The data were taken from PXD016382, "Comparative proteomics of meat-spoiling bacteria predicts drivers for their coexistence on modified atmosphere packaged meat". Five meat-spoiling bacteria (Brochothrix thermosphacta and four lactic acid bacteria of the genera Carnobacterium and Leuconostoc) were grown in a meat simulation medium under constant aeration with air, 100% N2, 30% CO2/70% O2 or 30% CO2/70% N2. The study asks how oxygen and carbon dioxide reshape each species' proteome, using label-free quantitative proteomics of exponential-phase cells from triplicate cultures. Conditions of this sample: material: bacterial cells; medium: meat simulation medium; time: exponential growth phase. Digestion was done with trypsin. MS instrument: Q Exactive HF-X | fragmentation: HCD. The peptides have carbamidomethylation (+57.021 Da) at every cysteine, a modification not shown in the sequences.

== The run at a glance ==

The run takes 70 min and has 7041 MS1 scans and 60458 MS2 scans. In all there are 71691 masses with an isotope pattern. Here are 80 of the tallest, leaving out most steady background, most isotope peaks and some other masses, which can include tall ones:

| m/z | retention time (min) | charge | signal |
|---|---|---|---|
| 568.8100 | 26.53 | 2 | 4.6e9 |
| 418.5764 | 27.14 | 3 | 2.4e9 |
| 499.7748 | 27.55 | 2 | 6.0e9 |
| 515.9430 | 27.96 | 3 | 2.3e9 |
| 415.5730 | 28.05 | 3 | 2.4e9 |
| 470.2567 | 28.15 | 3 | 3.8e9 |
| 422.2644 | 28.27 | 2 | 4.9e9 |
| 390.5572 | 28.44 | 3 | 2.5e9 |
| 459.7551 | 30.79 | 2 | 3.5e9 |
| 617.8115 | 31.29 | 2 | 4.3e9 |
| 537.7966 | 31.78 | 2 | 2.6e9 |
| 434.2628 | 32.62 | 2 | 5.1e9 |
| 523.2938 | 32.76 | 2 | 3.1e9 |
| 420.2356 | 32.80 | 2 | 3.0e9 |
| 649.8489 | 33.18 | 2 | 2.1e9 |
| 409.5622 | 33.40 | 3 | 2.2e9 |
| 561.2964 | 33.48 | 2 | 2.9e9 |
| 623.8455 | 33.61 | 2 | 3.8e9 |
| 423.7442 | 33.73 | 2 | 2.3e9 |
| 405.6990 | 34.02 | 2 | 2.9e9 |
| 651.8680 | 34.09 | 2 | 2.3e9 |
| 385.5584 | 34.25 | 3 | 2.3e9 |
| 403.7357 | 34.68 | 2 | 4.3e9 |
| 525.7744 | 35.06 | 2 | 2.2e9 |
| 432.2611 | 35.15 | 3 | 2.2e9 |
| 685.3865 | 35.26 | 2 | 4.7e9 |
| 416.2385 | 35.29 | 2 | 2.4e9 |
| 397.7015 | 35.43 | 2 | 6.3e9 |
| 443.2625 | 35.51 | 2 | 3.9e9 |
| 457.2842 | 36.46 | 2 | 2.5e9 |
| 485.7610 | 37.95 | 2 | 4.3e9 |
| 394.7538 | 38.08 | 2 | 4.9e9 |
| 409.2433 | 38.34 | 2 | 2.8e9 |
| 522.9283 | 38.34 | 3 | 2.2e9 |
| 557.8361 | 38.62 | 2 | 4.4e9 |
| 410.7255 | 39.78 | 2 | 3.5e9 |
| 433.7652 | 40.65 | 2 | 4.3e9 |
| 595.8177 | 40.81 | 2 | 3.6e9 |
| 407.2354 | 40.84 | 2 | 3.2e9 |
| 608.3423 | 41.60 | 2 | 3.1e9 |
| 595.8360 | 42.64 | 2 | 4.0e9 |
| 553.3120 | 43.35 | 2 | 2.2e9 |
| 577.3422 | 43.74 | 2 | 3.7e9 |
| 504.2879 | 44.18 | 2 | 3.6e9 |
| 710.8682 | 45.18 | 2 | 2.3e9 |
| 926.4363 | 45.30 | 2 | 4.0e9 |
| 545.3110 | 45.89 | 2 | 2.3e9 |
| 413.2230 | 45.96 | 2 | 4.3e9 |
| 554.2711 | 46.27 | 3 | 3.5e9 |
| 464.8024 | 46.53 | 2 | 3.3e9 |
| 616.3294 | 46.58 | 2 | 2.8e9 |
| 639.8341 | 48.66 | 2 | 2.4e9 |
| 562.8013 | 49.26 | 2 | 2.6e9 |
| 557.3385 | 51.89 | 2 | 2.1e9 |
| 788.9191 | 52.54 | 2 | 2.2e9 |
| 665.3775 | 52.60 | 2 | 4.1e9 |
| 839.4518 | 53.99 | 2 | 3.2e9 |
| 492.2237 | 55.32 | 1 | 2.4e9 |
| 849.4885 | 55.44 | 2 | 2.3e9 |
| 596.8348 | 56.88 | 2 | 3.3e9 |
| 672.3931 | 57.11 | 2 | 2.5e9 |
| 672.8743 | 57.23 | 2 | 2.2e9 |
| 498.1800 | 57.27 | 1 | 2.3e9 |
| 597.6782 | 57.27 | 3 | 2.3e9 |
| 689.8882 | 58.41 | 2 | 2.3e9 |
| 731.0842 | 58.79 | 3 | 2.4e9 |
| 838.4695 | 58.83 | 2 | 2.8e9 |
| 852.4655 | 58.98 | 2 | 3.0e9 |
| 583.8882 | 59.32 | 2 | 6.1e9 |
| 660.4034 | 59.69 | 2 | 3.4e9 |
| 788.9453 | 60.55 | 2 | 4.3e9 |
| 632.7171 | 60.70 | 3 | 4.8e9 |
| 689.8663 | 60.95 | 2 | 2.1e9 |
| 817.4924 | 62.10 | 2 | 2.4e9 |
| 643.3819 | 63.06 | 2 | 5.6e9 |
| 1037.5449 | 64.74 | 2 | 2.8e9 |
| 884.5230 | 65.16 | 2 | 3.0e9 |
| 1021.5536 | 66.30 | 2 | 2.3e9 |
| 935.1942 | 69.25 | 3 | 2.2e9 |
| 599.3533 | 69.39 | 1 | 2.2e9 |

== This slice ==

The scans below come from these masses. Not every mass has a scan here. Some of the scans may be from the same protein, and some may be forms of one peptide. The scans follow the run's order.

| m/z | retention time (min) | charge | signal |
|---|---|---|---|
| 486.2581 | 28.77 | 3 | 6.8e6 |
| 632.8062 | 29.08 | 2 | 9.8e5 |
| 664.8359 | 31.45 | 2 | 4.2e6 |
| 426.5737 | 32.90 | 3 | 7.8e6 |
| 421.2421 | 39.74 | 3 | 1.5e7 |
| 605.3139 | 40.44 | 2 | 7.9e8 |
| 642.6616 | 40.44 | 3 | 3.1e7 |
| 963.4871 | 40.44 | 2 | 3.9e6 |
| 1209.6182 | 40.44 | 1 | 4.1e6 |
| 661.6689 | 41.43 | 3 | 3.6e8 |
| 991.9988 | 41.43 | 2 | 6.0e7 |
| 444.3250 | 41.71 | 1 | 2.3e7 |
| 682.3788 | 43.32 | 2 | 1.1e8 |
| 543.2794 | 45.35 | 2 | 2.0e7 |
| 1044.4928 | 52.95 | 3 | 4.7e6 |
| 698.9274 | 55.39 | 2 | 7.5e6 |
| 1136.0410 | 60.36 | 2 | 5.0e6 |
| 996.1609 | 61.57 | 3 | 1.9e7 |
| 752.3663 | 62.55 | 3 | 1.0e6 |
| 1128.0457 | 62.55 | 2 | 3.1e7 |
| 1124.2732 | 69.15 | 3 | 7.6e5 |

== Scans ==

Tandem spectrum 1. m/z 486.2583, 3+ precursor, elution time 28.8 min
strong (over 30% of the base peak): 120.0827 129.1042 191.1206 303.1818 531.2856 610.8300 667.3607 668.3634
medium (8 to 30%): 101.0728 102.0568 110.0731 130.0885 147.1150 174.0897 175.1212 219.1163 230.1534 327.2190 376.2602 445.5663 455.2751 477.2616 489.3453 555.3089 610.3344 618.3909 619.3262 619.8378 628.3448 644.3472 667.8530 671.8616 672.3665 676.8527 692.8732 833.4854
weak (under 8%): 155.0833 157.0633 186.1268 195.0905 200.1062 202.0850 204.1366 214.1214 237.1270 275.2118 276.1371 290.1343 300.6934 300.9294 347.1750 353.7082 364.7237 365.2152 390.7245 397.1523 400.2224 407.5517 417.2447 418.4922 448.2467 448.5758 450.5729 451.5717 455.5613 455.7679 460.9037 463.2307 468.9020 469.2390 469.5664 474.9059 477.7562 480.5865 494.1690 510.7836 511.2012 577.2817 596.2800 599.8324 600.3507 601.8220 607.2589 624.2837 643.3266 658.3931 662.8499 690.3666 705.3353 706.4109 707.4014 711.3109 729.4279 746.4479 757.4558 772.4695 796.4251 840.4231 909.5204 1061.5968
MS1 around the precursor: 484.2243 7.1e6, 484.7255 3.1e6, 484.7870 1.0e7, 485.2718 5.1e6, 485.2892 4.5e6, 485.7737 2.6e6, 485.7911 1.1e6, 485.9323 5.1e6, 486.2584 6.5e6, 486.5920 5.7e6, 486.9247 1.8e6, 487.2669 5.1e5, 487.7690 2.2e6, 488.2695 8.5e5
Suggested sequence: NSGHDISQELTKK, near certain
Source protein: Uncharacterized protein (CNY62_12190, A0A1D2L3V5)
Fragment ions: 101.0728 is Imm-Q, 102.0568 is Imm-E, 110.0731 is Imm-H, 129.1042 is y1-H2O, 130.0885 is y1-NH3, 147.1150 is y1, 174.0897 is a2, 202.0850 is b2, 275.2118 is y2, 300.6934 is y5-H2O²⁺, 364.7237 is y6-H2O²⁺, 365.2152 is y6-NH3²⁺, 376.2602 is y3, 397.1523 is int SGHD, 400.2224 is y10³⁺, 417.2447 is y7²⁺, 480.5865 is precursor-NH3³⁺, 489.3453 is y4, 494.1690 is b5-NH3, 511.2012 is b5, 599.8324 is y10²⁺, 607.2589 is b6-NH3, 618.3909 is y5, 624.2837 is b6, 628.3448 is y11²⁺, 662.8499 is y12-H2O²⁺, 671.8616 is y12²⁺, 672.3665 is y12²⁺+i, 711.3109 is b7, 729.4279 is y6-NH3, 746.4479 is y6, 833.4854 is y7, 1061.5968 is y9

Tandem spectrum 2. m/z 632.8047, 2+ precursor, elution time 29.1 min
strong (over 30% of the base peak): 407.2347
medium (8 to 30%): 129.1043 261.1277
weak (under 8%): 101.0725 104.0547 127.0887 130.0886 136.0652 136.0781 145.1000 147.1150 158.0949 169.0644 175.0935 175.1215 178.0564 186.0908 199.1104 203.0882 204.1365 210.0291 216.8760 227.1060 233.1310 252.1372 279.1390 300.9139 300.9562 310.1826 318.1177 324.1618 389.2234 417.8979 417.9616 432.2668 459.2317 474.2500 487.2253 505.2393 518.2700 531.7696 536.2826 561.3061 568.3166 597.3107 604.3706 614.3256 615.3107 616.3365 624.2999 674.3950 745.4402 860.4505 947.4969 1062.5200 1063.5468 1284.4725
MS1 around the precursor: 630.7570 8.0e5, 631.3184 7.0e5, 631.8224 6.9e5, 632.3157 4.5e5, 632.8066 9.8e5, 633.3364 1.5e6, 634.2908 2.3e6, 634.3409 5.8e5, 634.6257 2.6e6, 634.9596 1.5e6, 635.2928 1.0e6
Suggested sequence: AMDSN[+0.9840]AIEKER, very likely
Source protein: Large ribosomal subunit assembly factor BipA (typA, A0A1D2L7H3)
Fragment ions: 104.0547 is Imm-M, 158.0949 is y1-NH3, 175.0935 is a2, 175.1215 is y1, 203.0882 is b2, 318.1177 is b3, 432.2668 is y3, 474.2500 is y8²⁺, 531.7696 is y9²⁺, 561.3061 is y4, 624.2999 is precursor-NH3²⁺, 674.3950 is y5, 745.4402 is y6, 860.4505 is y7, 947.4969 is y8, 1062.5200 is y9

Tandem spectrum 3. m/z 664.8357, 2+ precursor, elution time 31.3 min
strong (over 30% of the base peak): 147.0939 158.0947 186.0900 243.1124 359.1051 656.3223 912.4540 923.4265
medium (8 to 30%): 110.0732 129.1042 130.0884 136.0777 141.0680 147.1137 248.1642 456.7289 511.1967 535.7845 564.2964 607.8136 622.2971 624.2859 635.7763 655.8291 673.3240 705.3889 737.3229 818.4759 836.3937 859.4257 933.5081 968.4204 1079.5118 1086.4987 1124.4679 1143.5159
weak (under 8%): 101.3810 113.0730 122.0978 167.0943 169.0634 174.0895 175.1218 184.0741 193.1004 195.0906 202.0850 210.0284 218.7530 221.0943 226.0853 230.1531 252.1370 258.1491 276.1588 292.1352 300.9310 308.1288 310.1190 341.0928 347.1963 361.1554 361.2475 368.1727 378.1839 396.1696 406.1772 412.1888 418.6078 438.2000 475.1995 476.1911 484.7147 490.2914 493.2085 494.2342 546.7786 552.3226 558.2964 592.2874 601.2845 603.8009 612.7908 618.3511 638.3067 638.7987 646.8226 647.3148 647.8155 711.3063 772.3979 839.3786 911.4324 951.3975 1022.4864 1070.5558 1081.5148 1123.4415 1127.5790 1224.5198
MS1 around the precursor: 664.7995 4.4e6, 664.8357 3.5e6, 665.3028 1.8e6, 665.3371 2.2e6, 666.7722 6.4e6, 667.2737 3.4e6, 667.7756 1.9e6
Compared with scan 1, the neutral mass is about 128.10 Da lighter. Recurring here: scan 1's b2, b5, b6, b7 and y1. Moved by the same mass: that scan's y3 to 248.1642 (y2 here), y4 to 361.2475 (y3 here), y5 to 490.2914 (y4 here), y6 to 618.3511 (y5 here), y7 to 705.3889 (y6 here).
Suggested sequence: NSGHDISQELTK, near certain
Source protein: Uncharacterized protein (CNY62_12190, A0A1D2L3V5)
Fragment ions: 110.0732 is Imm-H, 129.1042 is y1-H2O, 130.0884 is y1-NH3, 147.1137 is y1, 174.0895 is a2, 184.0741 is b2-H2O, 202.0850 is b2, 230.1531 is y2-H2O, 248.1642 is y2, 310.1190 is int GHD, 361.2475 is y3, 368.1727 is a4, 396.1696 is b4, 476.1911 is b9-NH3²⁺, 484.7147 is b9²⁺, 490.2914 is y4, 511.1967 is b5, 535.7845 is y9²⁺, 564.2964 is y10²⁺, 607.8136 is y11²⁺, 618.3511 is y5, 624.2859 is b6, 655.8291 is precursor-H2O²⁺, 656.3223 is precursor-NH3²⁺, 705.3889 is y6, 711.3063 is b7, 818.4759 is y7, 839.3786 is b8, 933.5081 is y8, 951.3975 is b9-NH3, 968.4204 is b9, 1070.5558 is y9, 1081.5148 is b10, 1127.5790 is y10
Probable second peptide in the scan: NAGYSVDGAM[+15.9949]AEK/2 at m/z 664.80, with 186.0900 is b2, 243.1124 is b3, 276.1588 is y2, 347.1963 is y3, 406.1772 is b4, 493.2085 is b5, 494.2342 is y4, 622.2971 is y6, 737.3229 is y7, 836.3937 is y8, 923.4265 is y9, 1086.4987 is y10, 1143.5159 is y11

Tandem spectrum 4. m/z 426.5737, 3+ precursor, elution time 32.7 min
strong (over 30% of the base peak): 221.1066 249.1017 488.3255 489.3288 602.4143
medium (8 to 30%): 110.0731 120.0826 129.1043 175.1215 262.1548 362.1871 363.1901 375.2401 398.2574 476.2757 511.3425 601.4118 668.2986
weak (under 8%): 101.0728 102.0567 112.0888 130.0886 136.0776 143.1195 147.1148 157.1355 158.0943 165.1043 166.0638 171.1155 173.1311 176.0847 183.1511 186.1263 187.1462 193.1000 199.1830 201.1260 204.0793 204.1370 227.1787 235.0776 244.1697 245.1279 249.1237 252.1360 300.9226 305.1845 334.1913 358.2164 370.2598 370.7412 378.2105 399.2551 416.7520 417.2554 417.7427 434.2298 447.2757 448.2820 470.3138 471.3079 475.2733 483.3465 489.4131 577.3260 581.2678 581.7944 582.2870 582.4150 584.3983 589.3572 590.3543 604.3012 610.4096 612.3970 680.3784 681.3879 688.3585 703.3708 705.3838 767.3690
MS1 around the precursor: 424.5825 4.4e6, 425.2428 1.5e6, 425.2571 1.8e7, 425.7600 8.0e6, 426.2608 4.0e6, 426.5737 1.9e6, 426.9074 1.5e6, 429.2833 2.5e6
Suggested sequence: RIGALVSM[+15.9949]ETGK, very likely
Source protein: Large ribosomal subunit assembly factor BipA (typA, A0A1D2L7H3)
Fragment ions: 102.0567 is Imm-E, 112.0888 is Imm-R-NH3, 129.1043 is y1-H2O, 130.0886 is y1-NH3, 147.1148 is y1, 186.1263 is y2-H2O, 204.1370 is y2, 305.1845 is y3, 370.2598 is a4, 398.2574 is b4, 434.2298 is y4, 483.3465 is a5, 511.3425 is b5, 581.2678 is y5, 582.4150 is a6, 604.3012 is y6-CH4SO, 610.4096 is b6, 668.2986 is y6, 703.3708 is y7-CH4SO, 767.3690 is y7

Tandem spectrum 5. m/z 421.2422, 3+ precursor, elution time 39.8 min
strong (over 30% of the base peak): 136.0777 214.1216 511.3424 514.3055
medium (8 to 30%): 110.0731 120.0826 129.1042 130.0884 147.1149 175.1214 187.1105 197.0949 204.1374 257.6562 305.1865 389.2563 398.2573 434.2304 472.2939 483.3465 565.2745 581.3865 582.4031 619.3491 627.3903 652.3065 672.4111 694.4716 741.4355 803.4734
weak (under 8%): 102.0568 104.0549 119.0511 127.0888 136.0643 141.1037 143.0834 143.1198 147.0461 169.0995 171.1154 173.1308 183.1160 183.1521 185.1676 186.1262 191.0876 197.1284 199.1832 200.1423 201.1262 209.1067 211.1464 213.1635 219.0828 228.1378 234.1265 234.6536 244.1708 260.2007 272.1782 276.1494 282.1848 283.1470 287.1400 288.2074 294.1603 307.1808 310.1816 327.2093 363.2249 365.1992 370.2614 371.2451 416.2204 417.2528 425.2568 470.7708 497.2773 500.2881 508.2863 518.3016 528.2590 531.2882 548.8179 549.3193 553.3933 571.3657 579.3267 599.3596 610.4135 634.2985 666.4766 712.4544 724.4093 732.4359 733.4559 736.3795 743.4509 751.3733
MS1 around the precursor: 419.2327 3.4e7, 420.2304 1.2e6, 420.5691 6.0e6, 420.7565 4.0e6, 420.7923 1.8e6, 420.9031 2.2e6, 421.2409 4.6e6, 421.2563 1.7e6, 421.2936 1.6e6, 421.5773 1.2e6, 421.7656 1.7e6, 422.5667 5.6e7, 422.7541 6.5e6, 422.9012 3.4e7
Against scan 4, the neutral mass is about 15.99 Da lighter. Recurring here: scan 4's b4, b5, b6, y1, y2, y3 and y4. Shifted by that mass: scan 4's y5 to 565.2745, y6 to 652.3065, y7 to 751.3733.
Suggested sequence: RIGALVSMETGK, near certain
Source protein: Large ribosomal subunit assembly factor BipA (typA, A0A1D2L7H3)
Fragment ions: 102.0568 is Imm-E, 104.0549 is Imm-M, 127.0888 is b2-NH3²⁺, 129.1042 is y1-H2O, 130.0884 is y1-NH3, 147.1149 is y1, 186.1262 is y2-H2O, 187.1105 is y2-NH3, 204.1374 is y2, 209.1067 is y4-NH3²⁺, 305.1865 is y3, 370.2614 is a4, 398.2573 is b4, 416.2204 is y4-H2O, 434.2304 is y4, 483.3465 is a5, 511.3424 is b5, 565.2745 is y5, 610.4135 is b6, 634.2985 is y6-H2O, 652.3065 is y6, 751.3733 is y7
Probable second peptide in the scan: YGVHALTETIR/3 at m/z 420.57, with 175.1214 is y1, 288.2074 is y2, 389.2563 is y3, 518.3016 is y4, 619.3491 is y5, 732.4359 is y6, 803.4734 is y7

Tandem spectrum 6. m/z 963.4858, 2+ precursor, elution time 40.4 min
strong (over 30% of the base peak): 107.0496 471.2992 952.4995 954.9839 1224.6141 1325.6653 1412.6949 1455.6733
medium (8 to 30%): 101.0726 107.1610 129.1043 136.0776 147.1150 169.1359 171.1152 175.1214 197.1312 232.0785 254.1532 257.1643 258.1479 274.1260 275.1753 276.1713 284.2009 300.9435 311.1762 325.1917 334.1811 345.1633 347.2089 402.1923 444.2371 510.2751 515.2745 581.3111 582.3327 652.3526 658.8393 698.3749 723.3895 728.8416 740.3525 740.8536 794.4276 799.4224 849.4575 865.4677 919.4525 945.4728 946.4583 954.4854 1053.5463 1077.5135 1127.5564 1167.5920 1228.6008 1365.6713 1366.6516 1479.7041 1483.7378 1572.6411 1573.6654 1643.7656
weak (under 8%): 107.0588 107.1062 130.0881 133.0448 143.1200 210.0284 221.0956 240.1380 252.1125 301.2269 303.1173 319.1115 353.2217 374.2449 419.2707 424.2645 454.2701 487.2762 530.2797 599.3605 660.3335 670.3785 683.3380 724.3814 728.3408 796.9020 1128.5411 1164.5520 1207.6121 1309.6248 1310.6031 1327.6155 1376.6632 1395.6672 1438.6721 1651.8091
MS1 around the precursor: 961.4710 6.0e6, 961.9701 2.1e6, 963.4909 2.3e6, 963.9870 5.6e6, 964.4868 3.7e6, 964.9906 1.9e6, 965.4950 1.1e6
Suggested sequence: YGIINHTYDSYQPVQK, near certain
Source protein: Large ribosomal subunit assembly factor BipA (typA, A0A1D2L7H3)
Fragment ions: 101.0726 is Imm-Q, 129.1043 is y1-H2O, 130.0881 is y1-NH3, 136.0776 is Imm-Y, 147.1150 is y1, 221.0956 is b2, 257.1643 is y2-H2O, 258.1479 is y2-NH3, 275.1753 is y2, 284.2009 is int GII, 325.1917 is int QPV, 334.1811 is b3, 374.2449 is y3, 454.2701 is y4-NH3, 471.2992 is y4, 582.3327 is y5-NH3, 599.3605 is y5, 670.3785 is a6, 683.3380 is y11²⁺, 698.3749 is b6, 728.3408 is b12²⁺, 728.8416 is b12²⁺+i, 740.3525 is y12²⁺, 740.8536 is y12²⁺+i, 796.9020 is y13²⁺, 799.4224 is b7, 849.4575 is y7, 954.4854 is precursor-H2O²⁺, 954.9839 is precursor-NH3²⁺, 1077.5135 is b9, 1127.5564 is y9, 1164.5520 is b10, 1228.6008 is y10, 1327.6155 is b11, 1365.6713 is y11, 1455.6733 is b12, 1479.7041 is y12, 1651.8091 is b14

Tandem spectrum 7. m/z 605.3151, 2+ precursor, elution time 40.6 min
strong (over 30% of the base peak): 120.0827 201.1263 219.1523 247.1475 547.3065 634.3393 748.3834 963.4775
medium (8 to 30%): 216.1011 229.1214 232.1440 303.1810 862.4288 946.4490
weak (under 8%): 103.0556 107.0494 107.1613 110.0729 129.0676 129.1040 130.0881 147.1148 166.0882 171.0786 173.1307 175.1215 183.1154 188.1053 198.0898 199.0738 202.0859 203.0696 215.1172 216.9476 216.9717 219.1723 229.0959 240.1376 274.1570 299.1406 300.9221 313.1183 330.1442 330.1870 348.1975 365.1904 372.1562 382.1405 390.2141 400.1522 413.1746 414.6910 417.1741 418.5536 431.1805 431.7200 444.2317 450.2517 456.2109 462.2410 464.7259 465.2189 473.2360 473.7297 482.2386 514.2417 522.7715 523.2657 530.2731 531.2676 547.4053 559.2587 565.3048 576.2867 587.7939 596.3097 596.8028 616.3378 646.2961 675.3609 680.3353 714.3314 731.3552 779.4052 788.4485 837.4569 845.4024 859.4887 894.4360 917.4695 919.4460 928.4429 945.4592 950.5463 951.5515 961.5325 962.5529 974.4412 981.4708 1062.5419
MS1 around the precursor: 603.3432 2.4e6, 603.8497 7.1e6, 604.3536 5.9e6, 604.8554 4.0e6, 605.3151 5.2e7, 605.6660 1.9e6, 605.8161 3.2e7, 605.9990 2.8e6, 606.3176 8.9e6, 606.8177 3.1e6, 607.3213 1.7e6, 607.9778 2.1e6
Suggested sequence: FVTNNSPFAGR, near certain
Source protein: Large ribosomal subunit assembly factor BipA (typA, A0A1D2L7H3)
Fragment ions: 120.0827 is Imm-F, 129.0676 is int AG, 173.1307 is int VT-CO, 175.1215 is y1, 183.1154 is int VT-H2O, 188.1053 is int TN-CO, 198.0898 is int TN-H2O, 201.1263 is int VT, 202.0859 is int NS, 215.1172 is y2-NH3, 216.1011 is int TN, 219.1523 is a2, 229.0959 is int NN, 232.1440 is y2, 247.1475 is b2, 274.1570 is y5²⁺, 299.1406 is int NSP, 303.1810 is y3, 330.1442 is int TNN, 330.1870 is b3-H2O, 348.1975 is b3, 431.7200 is y8²⁺, 444.2317 is b4-H2O, 450.2517 is y4, 462.2410 is b4, 473.2360 is y9-H2O²⁺, 473.7297 is y9-NH3²⁺, 482.2386 is y9²⁺, 522.7715 is y10-H2O²⁺, 523.2657 is y10-NH3²⁺, 547.3065 is y5, 559.2587 is b5-NH3, 576.2867 is b5, 596.3097 is precursor-H2O²⁺, 596.8028 is precursor-NH3²⁺, 634.3393 is y6, 646.2961 is b6-NH3, 731.3552 is y7-NH3, 748.3834 is y7, 845.4024 is y8-NH3, 862.4288 is y8, 945.4592 is y9-H2O, 946.4490 is y9-NH3, 963.4775 is y9, 1062.5419 is y10
Probable second peptide in the scan: DLSDVDSIM[+15.9949]AK/2 at m/z 605.30, with 147.1148 is y1, 229.1214 is b2, 365.1904 is y3, 431.1805 is b4, 680.3353 is y6, 779.4052 is y7, 894.4360 is y8, 981.4708 is y9

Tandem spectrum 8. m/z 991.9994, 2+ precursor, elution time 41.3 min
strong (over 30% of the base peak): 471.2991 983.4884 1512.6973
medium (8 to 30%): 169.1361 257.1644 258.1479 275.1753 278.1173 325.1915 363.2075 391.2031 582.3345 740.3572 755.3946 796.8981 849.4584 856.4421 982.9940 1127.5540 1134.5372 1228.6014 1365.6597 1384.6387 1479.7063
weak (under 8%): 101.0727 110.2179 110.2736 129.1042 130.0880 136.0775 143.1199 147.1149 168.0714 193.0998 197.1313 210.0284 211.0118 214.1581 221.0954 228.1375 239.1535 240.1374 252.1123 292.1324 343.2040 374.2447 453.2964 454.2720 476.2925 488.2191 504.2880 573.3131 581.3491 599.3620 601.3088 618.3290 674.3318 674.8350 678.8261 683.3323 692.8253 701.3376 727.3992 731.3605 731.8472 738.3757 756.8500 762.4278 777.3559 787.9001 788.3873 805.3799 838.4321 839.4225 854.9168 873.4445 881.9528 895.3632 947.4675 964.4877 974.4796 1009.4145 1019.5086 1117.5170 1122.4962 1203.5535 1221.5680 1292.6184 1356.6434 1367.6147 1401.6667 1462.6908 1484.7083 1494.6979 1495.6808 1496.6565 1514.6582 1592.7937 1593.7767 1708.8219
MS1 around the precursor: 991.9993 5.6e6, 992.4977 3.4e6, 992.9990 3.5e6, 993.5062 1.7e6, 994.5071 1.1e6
Compared with scan 6, this peptide measures about 57.03 Da heavier. Recurring here: scan 6's y7, y9, y10, y11, y11²⁺, y12, y12²⁺ and y13²⁺. Moved by the same mass: that scan's b2 to 278.1173 (b3 here), b3 to 391.2031 (b4 here), b6 to 755.3946 (b7 here), b7 to 856.4421 (b8 here), b9 to 1134.5372 (b10 here).
Suggested sequence: GYGIINHTYDSYQPVQK, near certain
Source protein: Large ribosomal subunit assembly factor BipA (typA, A0A1D2L7H3)
Fragment ions: 101.0727 is Imm-Q, 129.1042 is y1-H2O, 130.0880 is y1-NH3, 136.0775 is Imm-Y, 147.1149 is y1, 169.1361 is int PV-CO, 193.0998 is a2, 197.1313 is int PV, 221.0954 is b2, 228.1375 is int IN, 252.1123 is int NH, 257.1644 is y2-H2O, 258.1479 is y2-NH3, 275.1753 is y2, 278.1173 is b3, 292.1324 is int YQ, 325.1915 is int QPV, 363.2075 is a4, 374.2447 is y3, 391.2031 is b4, 454.2720 is y4-NH3, 471.2991 is y4, 476.2925 is a5, 504.2880 is b5, 582.3345 is y5-NH3, 599.3620 is y5, 601.3088 is b6-NH3, 618.3290 is b6, 674.3318 is y11-H2O²⁺, 674.8350 is y11-H2O²⁺+i, 683.3323 is y11²⁺, 692.8253 is b12²⁺, 727.3992 is a7, 731.8472 is y12-NH3²⁺, 740.3572 is y12²⁺, 755.3946 is b7, 756.8500 is b13²⁺, 762.4278 is y6, 787.9001 is y13-H2O²⁺, 788.3873 is y13-NH3²⁺, 796.8981 is y13²⁺, 805.3799 is b14²⁺, 838.4321 is b8-H2O, 839.4225 is b8-NH3, 849.4584 is y7, 854.9168 is b15²⁺, 856.4421 is b8, 873.4445 is y15-NH3²⁺, 881.9528 is y15²⁺, 947.4675 is y8-NH3, 964.4877 is y8, 982.9940 is precursor-H2O²⁺, 983.4884 is precursor-NH3²⁺, 1019.5086 is b9, 1117.5170 is b10-NH3, 1127.5540 is y9, 1134.5372 is b10, 1203.5535 is b11-H2O, 1221.5680 is b11, 1228.6014 is y10, 1356.6434 is a12, 1365.6597 is y11, 1367.6147 is b12-NH3, 1384.6387 is b12, 1462.6908 is y12-NH3, 1479.7063 is y12, 1484.7083 is a13, 1494.6979 is b13-H2O, 1495.6808 is b13-NH3, 1512.6973 is b13, 1592.7937 is y13, 1708.8219 is b15

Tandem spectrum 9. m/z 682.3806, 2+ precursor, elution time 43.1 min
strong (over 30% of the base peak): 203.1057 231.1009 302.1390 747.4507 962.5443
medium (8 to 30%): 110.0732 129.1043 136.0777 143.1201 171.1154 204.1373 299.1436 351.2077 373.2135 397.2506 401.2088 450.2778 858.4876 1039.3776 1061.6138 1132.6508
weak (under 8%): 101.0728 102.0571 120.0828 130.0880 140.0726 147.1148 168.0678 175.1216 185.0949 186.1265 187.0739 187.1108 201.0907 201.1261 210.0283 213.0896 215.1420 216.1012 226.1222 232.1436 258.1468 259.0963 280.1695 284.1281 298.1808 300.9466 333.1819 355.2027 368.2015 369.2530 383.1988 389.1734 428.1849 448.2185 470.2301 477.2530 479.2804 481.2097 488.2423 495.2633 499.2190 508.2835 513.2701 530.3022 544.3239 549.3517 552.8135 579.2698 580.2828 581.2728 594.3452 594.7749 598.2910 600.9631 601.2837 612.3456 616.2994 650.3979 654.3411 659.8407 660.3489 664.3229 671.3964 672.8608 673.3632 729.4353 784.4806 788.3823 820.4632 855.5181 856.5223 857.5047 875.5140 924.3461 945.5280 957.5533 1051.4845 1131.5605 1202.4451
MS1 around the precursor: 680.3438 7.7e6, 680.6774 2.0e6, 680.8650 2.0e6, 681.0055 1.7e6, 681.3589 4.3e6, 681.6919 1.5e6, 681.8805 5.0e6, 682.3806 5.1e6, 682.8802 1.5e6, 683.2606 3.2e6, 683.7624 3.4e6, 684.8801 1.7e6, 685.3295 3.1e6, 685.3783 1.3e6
Suggested sequence: unknown

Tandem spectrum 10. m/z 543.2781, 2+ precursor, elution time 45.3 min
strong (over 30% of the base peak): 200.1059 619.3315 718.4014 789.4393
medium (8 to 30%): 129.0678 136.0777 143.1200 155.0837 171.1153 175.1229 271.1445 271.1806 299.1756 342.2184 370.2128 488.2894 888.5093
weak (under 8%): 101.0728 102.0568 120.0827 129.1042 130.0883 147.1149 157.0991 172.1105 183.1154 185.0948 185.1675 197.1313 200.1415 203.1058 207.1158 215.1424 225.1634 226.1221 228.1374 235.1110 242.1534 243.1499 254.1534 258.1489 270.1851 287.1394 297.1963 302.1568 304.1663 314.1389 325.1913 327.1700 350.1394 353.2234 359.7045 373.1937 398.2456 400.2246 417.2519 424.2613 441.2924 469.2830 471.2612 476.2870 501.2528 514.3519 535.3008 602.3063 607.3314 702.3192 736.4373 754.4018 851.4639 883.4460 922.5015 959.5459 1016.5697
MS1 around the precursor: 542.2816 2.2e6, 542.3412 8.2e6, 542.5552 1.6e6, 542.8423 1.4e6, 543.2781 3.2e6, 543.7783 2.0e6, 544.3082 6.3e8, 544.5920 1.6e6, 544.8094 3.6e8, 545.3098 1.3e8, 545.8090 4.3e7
Suggested sequence: TTEFMSLTR, likely
Source protein: Large ribosomal subunit assembly factor BipA (typA, A0A1D2L7H3), if the peptide is right
Fragment ions: 102.0568 is Imm-E, 120.0827 is Imm-F, 175.1229 is y1, 185.0948 is b2-H2O, 203.1058 is b2, 304.1663 is y5²⁺, 314.1389 is b3-H2O, 476.2870 is y4, 607.3314 is y5, 754.4018 is y6, 883.4460 is y7

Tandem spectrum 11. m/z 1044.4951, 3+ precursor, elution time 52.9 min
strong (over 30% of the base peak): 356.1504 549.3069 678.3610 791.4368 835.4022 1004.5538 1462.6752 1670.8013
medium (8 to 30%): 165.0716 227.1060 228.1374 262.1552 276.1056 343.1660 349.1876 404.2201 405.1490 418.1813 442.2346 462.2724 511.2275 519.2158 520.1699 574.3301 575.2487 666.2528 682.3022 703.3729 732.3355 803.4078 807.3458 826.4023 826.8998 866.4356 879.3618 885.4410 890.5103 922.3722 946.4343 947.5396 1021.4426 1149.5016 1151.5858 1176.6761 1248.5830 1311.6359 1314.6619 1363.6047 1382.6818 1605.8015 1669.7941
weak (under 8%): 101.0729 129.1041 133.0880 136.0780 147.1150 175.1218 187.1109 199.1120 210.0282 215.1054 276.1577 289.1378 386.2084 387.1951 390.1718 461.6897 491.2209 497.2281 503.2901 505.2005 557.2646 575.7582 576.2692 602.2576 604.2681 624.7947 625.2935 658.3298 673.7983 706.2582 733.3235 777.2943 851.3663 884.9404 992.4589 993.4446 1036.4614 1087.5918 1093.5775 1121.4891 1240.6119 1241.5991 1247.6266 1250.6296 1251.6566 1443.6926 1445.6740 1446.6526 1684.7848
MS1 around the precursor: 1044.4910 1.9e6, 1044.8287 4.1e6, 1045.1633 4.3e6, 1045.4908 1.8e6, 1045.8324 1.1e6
Suggested sequence: KCEPYEDVQVDVPEEYM[+15.9949]GGVIESLSSR, near certain
Source protein: Large ribosomal subunit assembly factor BipA (typA, A0A1D2L7H3)
Fragment ions: 101.0729 is Imm-Q, 136.0780 is Imm-Y, 175.1218 is y1, 187.1109 is int DV-CO, 199.1120 is int EP-CO, 215.1054 is int DV, 227.1060 is int EP, 228.1374 is int VQ, 262.1552 is y2, 289.1378 is b2, 343.1660 is int DVQ, 349.1876 is y3, 356.1504 is int PEE, 390.1718 is int EPY, 418.1813 is b3, 442.2346 is int DVQV, 461.6897 is b7²⁺, 462.2724 is y4, 497.2281 is b4-H2O, 505.2005 is int PYED, 511.2275 is b8²⁺, 519.2158 is int EPYE, 549.3069 is y5, 575.2487 is b9²⁺, 604.2681 is int PYEDV, 624.7947 is b10²⁺, 625.2935 is b10²⁺+i, 666.2528 is int PEEYM[+15.9949], 673.7983 is b11-NH3²⁺, 678.3610 is y6, 682.3022 is b11²⁺, 732.3355 is int PYEDVQ, 791.4368 is y7, 803.4078 is y15-CH4SO²⁺, 807.3458 is b6, 826.4023 is y15-H2O²⁺, 826.8998 is y15-NH3²⁺, 835.4022 is y15²⁺, 884.9404 is y16²⁺, 885.4410 is y16²⁺+i, 890.5103 is y8, 922.3722 is b7, 947.5396 is y9, 993.4446 is a8, 1004.5538 is y10, 1021.4426 is b8, 1087.5918 is y11-CH4SO, 1121.4891 is b19²⁺, 1149.5016 is b9, 1151.5858 is y11, 1248.5830 is b10, 1314.6619 is y12, 1363.6047 is b11, 1443.6926 is y13, 1462.6752 is b12, 1605.8015 is y15-CH4SO, 1669.7941 is y15, 1670.8013 is y15+i

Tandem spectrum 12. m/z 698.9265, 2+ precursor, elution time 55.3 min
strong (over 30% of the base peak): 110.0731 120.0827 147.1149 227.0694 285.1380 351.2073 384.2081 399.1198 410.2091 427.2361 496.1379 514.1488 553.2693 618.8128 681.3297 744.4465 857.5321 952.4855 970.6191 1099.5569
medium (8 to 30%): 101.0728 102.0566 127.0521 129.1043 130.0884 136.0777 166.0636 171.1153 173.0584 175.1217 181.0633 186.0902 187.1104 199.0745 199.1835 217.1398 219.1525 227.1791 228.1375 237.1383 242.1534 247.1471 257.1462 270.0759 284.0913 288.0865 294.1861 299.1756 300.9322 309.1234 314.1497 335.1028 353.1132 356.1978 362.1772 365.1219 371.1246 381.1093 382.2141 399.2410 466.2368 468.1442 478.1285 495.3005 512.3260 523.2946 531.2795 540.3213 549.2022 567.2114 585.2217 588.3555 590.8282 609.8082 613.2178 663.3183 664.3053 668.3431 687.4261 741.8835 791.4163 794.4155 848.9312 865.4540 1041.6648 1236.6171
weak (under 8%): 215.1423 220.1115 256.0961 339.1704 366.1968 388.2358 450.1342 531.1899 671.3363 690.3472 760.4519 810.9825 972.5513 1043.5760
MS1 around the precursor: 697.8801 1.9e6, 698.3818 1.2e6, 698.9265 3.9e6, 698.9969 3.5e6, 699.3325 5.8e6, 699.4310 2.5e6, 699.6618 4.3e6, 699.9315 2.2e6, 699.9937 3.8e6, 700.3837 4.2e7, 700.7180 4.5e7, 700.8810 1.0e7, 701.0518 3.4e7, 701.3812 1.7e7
Suggested sequence: INAQIRIAQKNK, long shot; alternatively INAQIIRAQKNK, long shot
The order of two neighbouring residues is in doubt.
Source protein: Uncharacterized protein (Q3SAX4, Carnobacterium divergens), if the peptide is right
Fragment ions (first sequence): 101.0728 is Imm-Q, 129.1043 is y1-H2O, 130.0884 is y1-NH3, 147.1149 is y1, 228.1375 is b2, 299.1756 is b3, 399.2410 is a4, 410.2091 is b4-NH3, 427.2361 is b4, 512.3260 is a5, 523.2946 is b5-NH3, 540.3213 is b5, 588.3555 is y5

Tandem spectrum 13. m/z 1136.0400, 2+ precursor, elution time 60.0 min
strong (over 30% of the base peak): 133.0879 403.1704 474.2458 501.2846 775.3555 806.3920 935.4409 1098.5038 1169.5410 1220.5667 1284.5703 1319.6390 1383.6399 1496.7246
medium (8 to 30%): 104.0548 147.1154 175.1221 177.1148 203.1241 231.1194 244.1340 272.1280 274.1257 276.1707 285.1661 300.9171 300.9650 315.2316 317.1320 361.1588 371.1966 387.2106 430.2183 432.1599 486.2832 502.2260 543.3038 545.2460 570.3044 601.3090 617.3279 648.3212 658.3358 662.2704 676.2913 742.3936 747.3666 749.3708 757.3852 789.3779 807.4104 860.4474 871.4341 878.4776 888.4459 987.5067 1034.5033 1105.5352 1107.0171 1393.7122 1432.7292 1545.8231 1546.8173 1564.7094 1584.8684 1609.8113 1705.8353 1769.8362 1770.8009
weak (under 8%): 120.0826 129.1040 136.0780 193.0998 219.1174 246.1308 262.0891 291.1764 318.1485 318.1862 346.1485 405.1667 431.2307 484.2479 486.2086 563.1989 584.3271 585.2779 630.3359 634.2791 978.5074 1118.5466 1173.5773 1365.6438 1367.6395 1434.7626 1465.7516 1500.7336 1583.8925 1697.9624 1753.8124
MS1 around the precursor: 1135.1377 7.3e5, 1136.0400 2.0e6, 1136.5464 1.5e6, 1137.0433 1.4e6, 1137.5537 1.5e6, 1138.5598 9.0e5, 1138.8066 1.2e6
Suggested sequence: MVDGVCLIVDAYEGTM[+15.9949]PQTR, near certain
Source protein: Large ribosomal subunit assembly factor BipA (typA, A0A1D2L7H3)
Fragment ions: 104.0548 is Imm-M, 136.0780 is Imm-Y, 175.1221 is y1, 203.1241 is a2, 231.1194 is b2, 246.1308 is int CL-CO, 272.1280 is int VDG, 274.1257 is int CL, 276.1707 is y2, 317.1320 is int GVC, 318.1485 is a3, 346.1485 is b3, 371.1966 is int VDGV, 387.2106 is int CLI, 403.1704 is b4, 430.2183 is int GVCL, 432.1599 is int DGVC, 486.2832 is int VCLI, 501.2846 is y4, 584.3271 is y5-CH4SO, 585.2779 is y10²⁺, 634.2791 is y11-NH3²⁺, 648.3212 is y5, 662.2704 is b6, 742.3936 is y7-CH4SO, 747.3666 is a7, 749.3708 is y6, 775.3555 is b7, 806.3920 is y7, 860.4474 is a8, 871.4341 is y8-CH4SO, 888.4459 is b8, 935.4409 is y8, 987.5067 is b9, 1034.5033 is y9-CH4SO, 1098.5038 is y9, 1105.5352 is y10-CH4SO, 1169.5410 is y10, 1173.5773 is b11, 1220.5667 is y11-CH4SO, 1284.5703 is y11, 1319.6390 is y12-CH4SO, 1365.6438 is y12-H2O, 1383.6399 is y12, 1432.7292 is y13-CH4SO, 1496.7246 is y13, 1609.8113 is y14, 1705.8353 is y15-CH4SO, 1769.8362 is y15, 1770.8009 is b16

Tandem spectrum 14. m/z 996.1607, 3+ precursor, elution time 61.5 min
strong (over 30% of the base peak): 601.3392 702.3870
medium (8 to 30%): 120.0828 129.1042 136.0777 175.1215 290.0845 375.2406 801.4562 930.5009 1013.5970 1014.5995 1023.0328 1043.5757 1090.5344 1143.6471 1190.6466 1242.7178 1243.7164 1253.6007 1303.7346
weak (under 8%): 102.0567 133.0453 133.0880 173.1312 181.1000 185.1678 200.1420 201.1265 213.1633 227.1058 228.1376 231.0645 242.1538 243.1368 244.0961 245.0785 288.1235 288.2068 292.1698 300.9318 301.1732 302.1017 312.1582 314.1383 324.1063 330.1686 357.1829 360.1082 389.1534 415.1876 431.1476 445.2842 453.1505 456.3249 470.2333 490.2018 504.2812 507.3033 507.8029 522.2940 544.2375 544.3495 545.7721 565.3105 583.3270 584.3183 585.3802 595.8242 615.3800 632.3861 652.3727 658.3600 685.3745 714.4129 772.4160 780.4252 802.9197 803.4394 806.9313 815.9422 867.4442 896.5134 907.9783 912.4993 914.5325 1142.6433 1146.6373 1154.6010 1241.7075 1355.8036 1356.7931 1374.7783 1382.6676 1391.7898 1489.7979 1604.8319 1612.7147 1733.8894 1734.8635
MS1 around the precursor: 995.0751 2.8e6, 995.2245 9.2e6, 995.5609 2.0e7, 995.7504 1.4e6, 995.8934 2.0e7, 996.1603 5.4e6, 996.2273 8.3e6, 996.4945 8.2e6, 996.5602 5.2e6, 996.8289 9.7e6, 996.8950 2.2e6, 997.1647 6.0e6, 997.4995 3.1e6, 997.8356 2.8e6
Suggested sequence: KLTLEESLEFLADDEYCEVTPESIR, near certain
Source protein: Large ribosomal subunit assembly factor BipA (typA, A0A1D2L7H3)
Fragment ions: 102.0567 is Imm-E, 120.0828 is Imm-F, 133.0453 is Imm-C(cam), 136.0777 is Imm-Y, 173.1312 is int SL-CO, 175.1215 is y1, 201.1265 is int SL, 227.1058 is int PE, 231.0645 is int DD, 243.1368 is int LE, 245.0785 is int DE, 288.2068 is y2, 290.0845 is int CE, 292.1698 is y5-H2O²⁺, 301.1732 is y5²⁺, 302.1017 is int ADD, 312.1582 is int ESL-H2O, 314.1383 is int PES, 324.1063 is int YC, 330.1686 is int ESL, 360.1082 is int DDE, 375.2406 is y3, 389.1534 is int CEV, 415.1876 is int LADD, 431.1476 is int ADDE, 453.1505 is int EYC, 456.3249 is b4, 490.2018 is int CEVT, 504.2812 is y4, 522.2940 is b9²⁺, 545.7721 is y9²⁺, 583.3270 is y5-H2O, 584.3183 is y5-NH3, 595.8242 is b10²⁺, 601.3392 is y5, 652.3727 is b11²⁺, 702.3870 is y6, 714.4129 is b6, 801.4562 is y7, 802.9197 is b14²⁺, 867.4442 is b15²⁺, 896.5134 is b8-H2O, 912.4993 is y8-H2O, 914.5325 is b8, 930.5009 is y8, 1043.5757 is b9, 1090.5344 is y9, 1190.6466 is b10, 1253.6007 is y10, 1303.7346 is b11, 1374.7783 is b12, 1489.7979 is b13, 1604.8319 is b14, 1612.7147 is y13

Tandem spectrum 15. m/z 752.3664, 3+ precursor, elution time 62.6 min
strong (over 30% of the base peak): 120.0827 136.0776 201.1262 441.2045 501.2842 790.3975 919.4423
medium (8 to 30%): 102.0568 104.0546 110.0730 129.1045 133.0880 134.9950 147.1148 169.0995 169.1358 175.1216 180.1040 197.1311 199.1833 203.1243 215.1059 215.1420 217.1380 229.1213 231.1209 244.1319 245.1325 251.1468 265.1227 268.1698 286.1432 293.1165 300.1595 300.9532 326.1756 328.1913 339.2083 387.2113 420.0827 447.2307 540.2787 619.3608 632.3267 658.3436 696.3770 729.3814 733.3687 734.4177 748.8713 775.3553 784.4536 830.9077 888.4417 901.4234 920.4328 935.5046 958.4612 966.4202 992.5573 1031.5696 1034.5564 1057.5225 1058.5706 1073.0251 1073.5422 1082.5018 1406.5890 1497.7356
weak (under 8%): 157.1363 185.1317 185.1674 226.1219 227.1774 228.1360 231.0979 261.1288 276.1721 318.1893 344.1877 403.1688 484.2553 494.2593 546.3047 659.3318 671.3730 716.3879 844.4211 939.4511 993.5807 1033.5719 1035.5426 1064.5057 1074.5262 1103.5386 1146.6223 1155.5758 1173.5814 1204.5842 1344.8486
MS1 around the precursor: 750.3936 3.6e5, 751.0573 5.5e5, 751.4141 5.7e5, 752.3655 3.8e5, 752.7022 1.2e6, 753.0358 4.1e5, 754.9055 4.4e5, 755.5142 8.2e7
Compared with scan 13, the neutral mass is about 15.99 Da lighter. Shared peaks include scan 13's b2, b4, b7, b8, b11, y1, y2 and y4. Shifted by that mass: that scan's y5 to 632.3267, y6 to 733.3687, y7 to 790.3975, y8 to 919.4423, y9 to 1082.5018.
Suggested sequence: MVDGVCLIVDAYEGTMPQTR, near certain
Source protein: Large ribosomal subunit assembly factor BipA (typA, A0A1D2L7H3)
Fragment ions: 102.0568 is Imm-E, 104.0546 is Imm-M, 136.0776 is Imm-Y, 175.1216 is y1, 203.1243 is a2, 231.1209 is b2, 251.1468 is y4²⁺, 276.1721 is y2, 286.1432 is int VDA, 328.1913 is int IVD, 387.2113 is int CLI, 403.1688 is b4, 484.2553 is y4-NH3, 501.2842 is y4, 632.3267 is y5, 733.3687 is y6, 775.3553 is b7, 790.3975 is y7, 888.4417 is b8, 901.4234 is y8-H2O, 919.4423 is y8, 1064.5057 is y9-H2O, 1082.5018 is y9, 1155.5758 is b11-H2O, 1173.5814 is b11

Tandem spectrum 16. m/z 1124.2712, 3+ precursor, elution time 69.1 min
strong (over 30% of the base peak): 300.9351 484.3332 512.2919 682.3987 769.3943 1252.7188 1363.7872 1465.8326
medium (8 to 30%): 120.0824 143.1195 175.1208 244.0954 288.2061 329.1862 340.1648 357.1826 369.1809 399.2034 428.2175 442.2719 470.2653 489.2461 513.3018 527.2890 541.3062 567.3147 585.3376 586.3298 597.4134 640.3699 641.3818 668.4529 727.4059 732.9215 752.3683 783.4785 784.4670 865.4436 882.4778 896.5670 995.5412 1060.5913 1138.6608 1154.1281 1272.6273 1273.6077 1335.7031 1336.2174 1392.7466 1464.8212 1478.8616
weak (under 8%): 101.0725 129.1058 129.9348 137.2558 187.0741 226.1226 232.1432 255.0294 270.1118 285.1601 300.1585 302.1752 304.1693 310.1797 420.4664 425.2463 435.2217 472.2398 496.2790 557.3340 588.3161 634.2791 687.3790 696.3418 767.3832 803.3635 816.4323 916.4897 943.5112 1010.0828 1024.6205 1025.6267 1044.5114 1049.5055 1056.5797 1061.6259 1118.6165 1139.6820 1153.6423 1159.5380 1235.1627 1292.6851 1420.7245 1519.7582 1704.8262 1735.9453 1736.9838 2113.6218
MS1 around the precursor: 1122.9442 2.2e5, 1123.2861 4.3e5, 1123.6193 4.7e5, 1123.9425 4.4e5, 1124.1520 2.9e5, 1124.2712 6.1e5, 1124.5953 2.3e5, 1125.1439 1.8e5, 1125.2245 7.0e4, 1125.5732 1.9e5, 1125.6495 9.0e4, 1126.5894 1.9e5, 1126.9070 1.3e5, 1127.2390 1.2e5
Suggested sequence: AGDLIAVSGMEDIFVGETVTPQNQLDALPVLR selected as M+2, near certain
Source protein: Large ribosomal subunit assembly factor BipA (typA, A0A1D2L7H3)
Fragment ions: 101.0725 is a2, 120.0824 is Imm-F, 175.1208 is y1, 187.0741 is int GE, 226.1226 is int PQ, 244.0954 is b3, 288.2061 is y2, 300.1585 is int LDA, 302.1752 is int TVT, 304.1693 is int FVG, 329.1862 is a4, 340.1648 is int PQN, 357.1826 is b4, 428.2175 is int QLDA, 442.2719 is a5, 470.2653 is b5, 484.3332 is y4, 541.3062 is b6, 597.4134 is y5, 640.3699 is b7, 668.4529 is y6, 682.3987 is y12²⁺, 696.3418 is int PQNQLD, 727.4059 is b8, 732.9215 is y13²⁺, 783.4785 is y7, 896.5670 is y8, 1024.6205 is y9, 1025.6267 is y9+i, 1044.5114 is b11, 1138.6608 is y10, 1154.1281 is y21-H2O²⁺, 1159.5380 is b12, 1272.6273 is b13, 1363.7872 is y12, 1464.8212 is y13, 1465.8326 is y13+i, 1704.8262 is b17

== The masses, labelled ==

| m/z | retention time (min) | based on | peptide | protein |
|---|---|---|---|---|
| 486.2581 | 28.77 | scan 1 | NSGHDISQELTKK | Uncharacterized protein (A0A1D2L3V5) |
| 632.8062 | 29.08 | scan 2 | AMDSN[+0.9840]AIEKER | typA |
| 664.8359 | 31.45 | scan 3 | NSGHDISQELTK | Uncharacterized protein (A0A1D2L3V5) |
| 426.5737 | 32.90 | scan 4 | RIGALVSM[+15.9949]ETGK | typA |
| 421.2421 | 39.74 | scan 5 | RIGALVSMETGK | typA |
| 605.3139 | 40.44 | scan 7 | FVTNNSPFAGR | typA |
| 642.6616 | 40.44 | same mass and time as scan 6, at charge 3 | YGIINHTYDSYQPVQK | typA |
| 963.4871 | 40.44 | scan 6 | YGIINHTYDSYQPVQK | typA |
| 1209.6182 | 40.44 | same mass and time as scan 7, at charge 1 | FVTNNSPFAGR | typA |
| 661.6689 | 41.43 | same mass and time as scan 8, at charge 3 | GYGIINHTYDSYQPVQK | typA |
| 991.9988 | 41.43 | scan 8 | GYGIINHTYDSYQPVQK | typA |
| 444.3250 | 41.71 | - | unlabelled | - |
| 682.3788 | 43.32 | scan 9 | unlabelled | - |
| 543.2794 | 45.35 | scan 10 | TTEFMSLTR (uncertain) | typA, if the peptide is right |
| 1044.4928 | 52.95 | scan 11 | KCEPYEDVQVDVPEEYM[+15.9949]GGVIESLSSR | typA |
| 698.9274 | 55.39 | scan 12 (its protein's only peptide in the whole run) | INAQIRIAQKNK (only a guess) | Uncharacterized protein (Q3SAX4), if the peptide is right (rests on one peptide) |
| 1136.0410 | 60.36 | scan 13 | MVDGVCLIVDAYEGTM[+15.9949]PQTR | typA |
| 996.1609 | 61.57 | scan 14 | KLTLEESLEFLADDEYCEVTPESIR | typA |
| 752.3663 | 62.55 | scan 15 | MVDGVCLIVDAYEGTMPQTR | typA |
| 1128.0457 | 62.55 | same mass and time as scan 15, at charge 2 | MVDGVCLIVDAYEGTMPQTR | typA |
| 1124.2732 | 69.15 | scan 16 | AGDLIAVSGMEDIFVGETVTPQNQLDALPVLR selected as M+2 | typA |

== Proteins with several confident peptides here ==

- Scans 1 and 3: 2 peptides of Uncharacterized protein (CNY62_12190, A0A1D2L3V5). These scans cover residues 76-88 of its 91 residues.
- Scans 2, 4, 5, 6, 7, 8, 11, 13, 14, 15 and 16: 9 peptides of Large ribosomal subunit assembly factor BipA (typA, A0A1D2L7H3). These scans cover residues 44-54, 93-112, 274-305, 315-325, 400-426, 465-481, 488-499 and 566-590 of its 609 residues. Scan 10 may belong here too.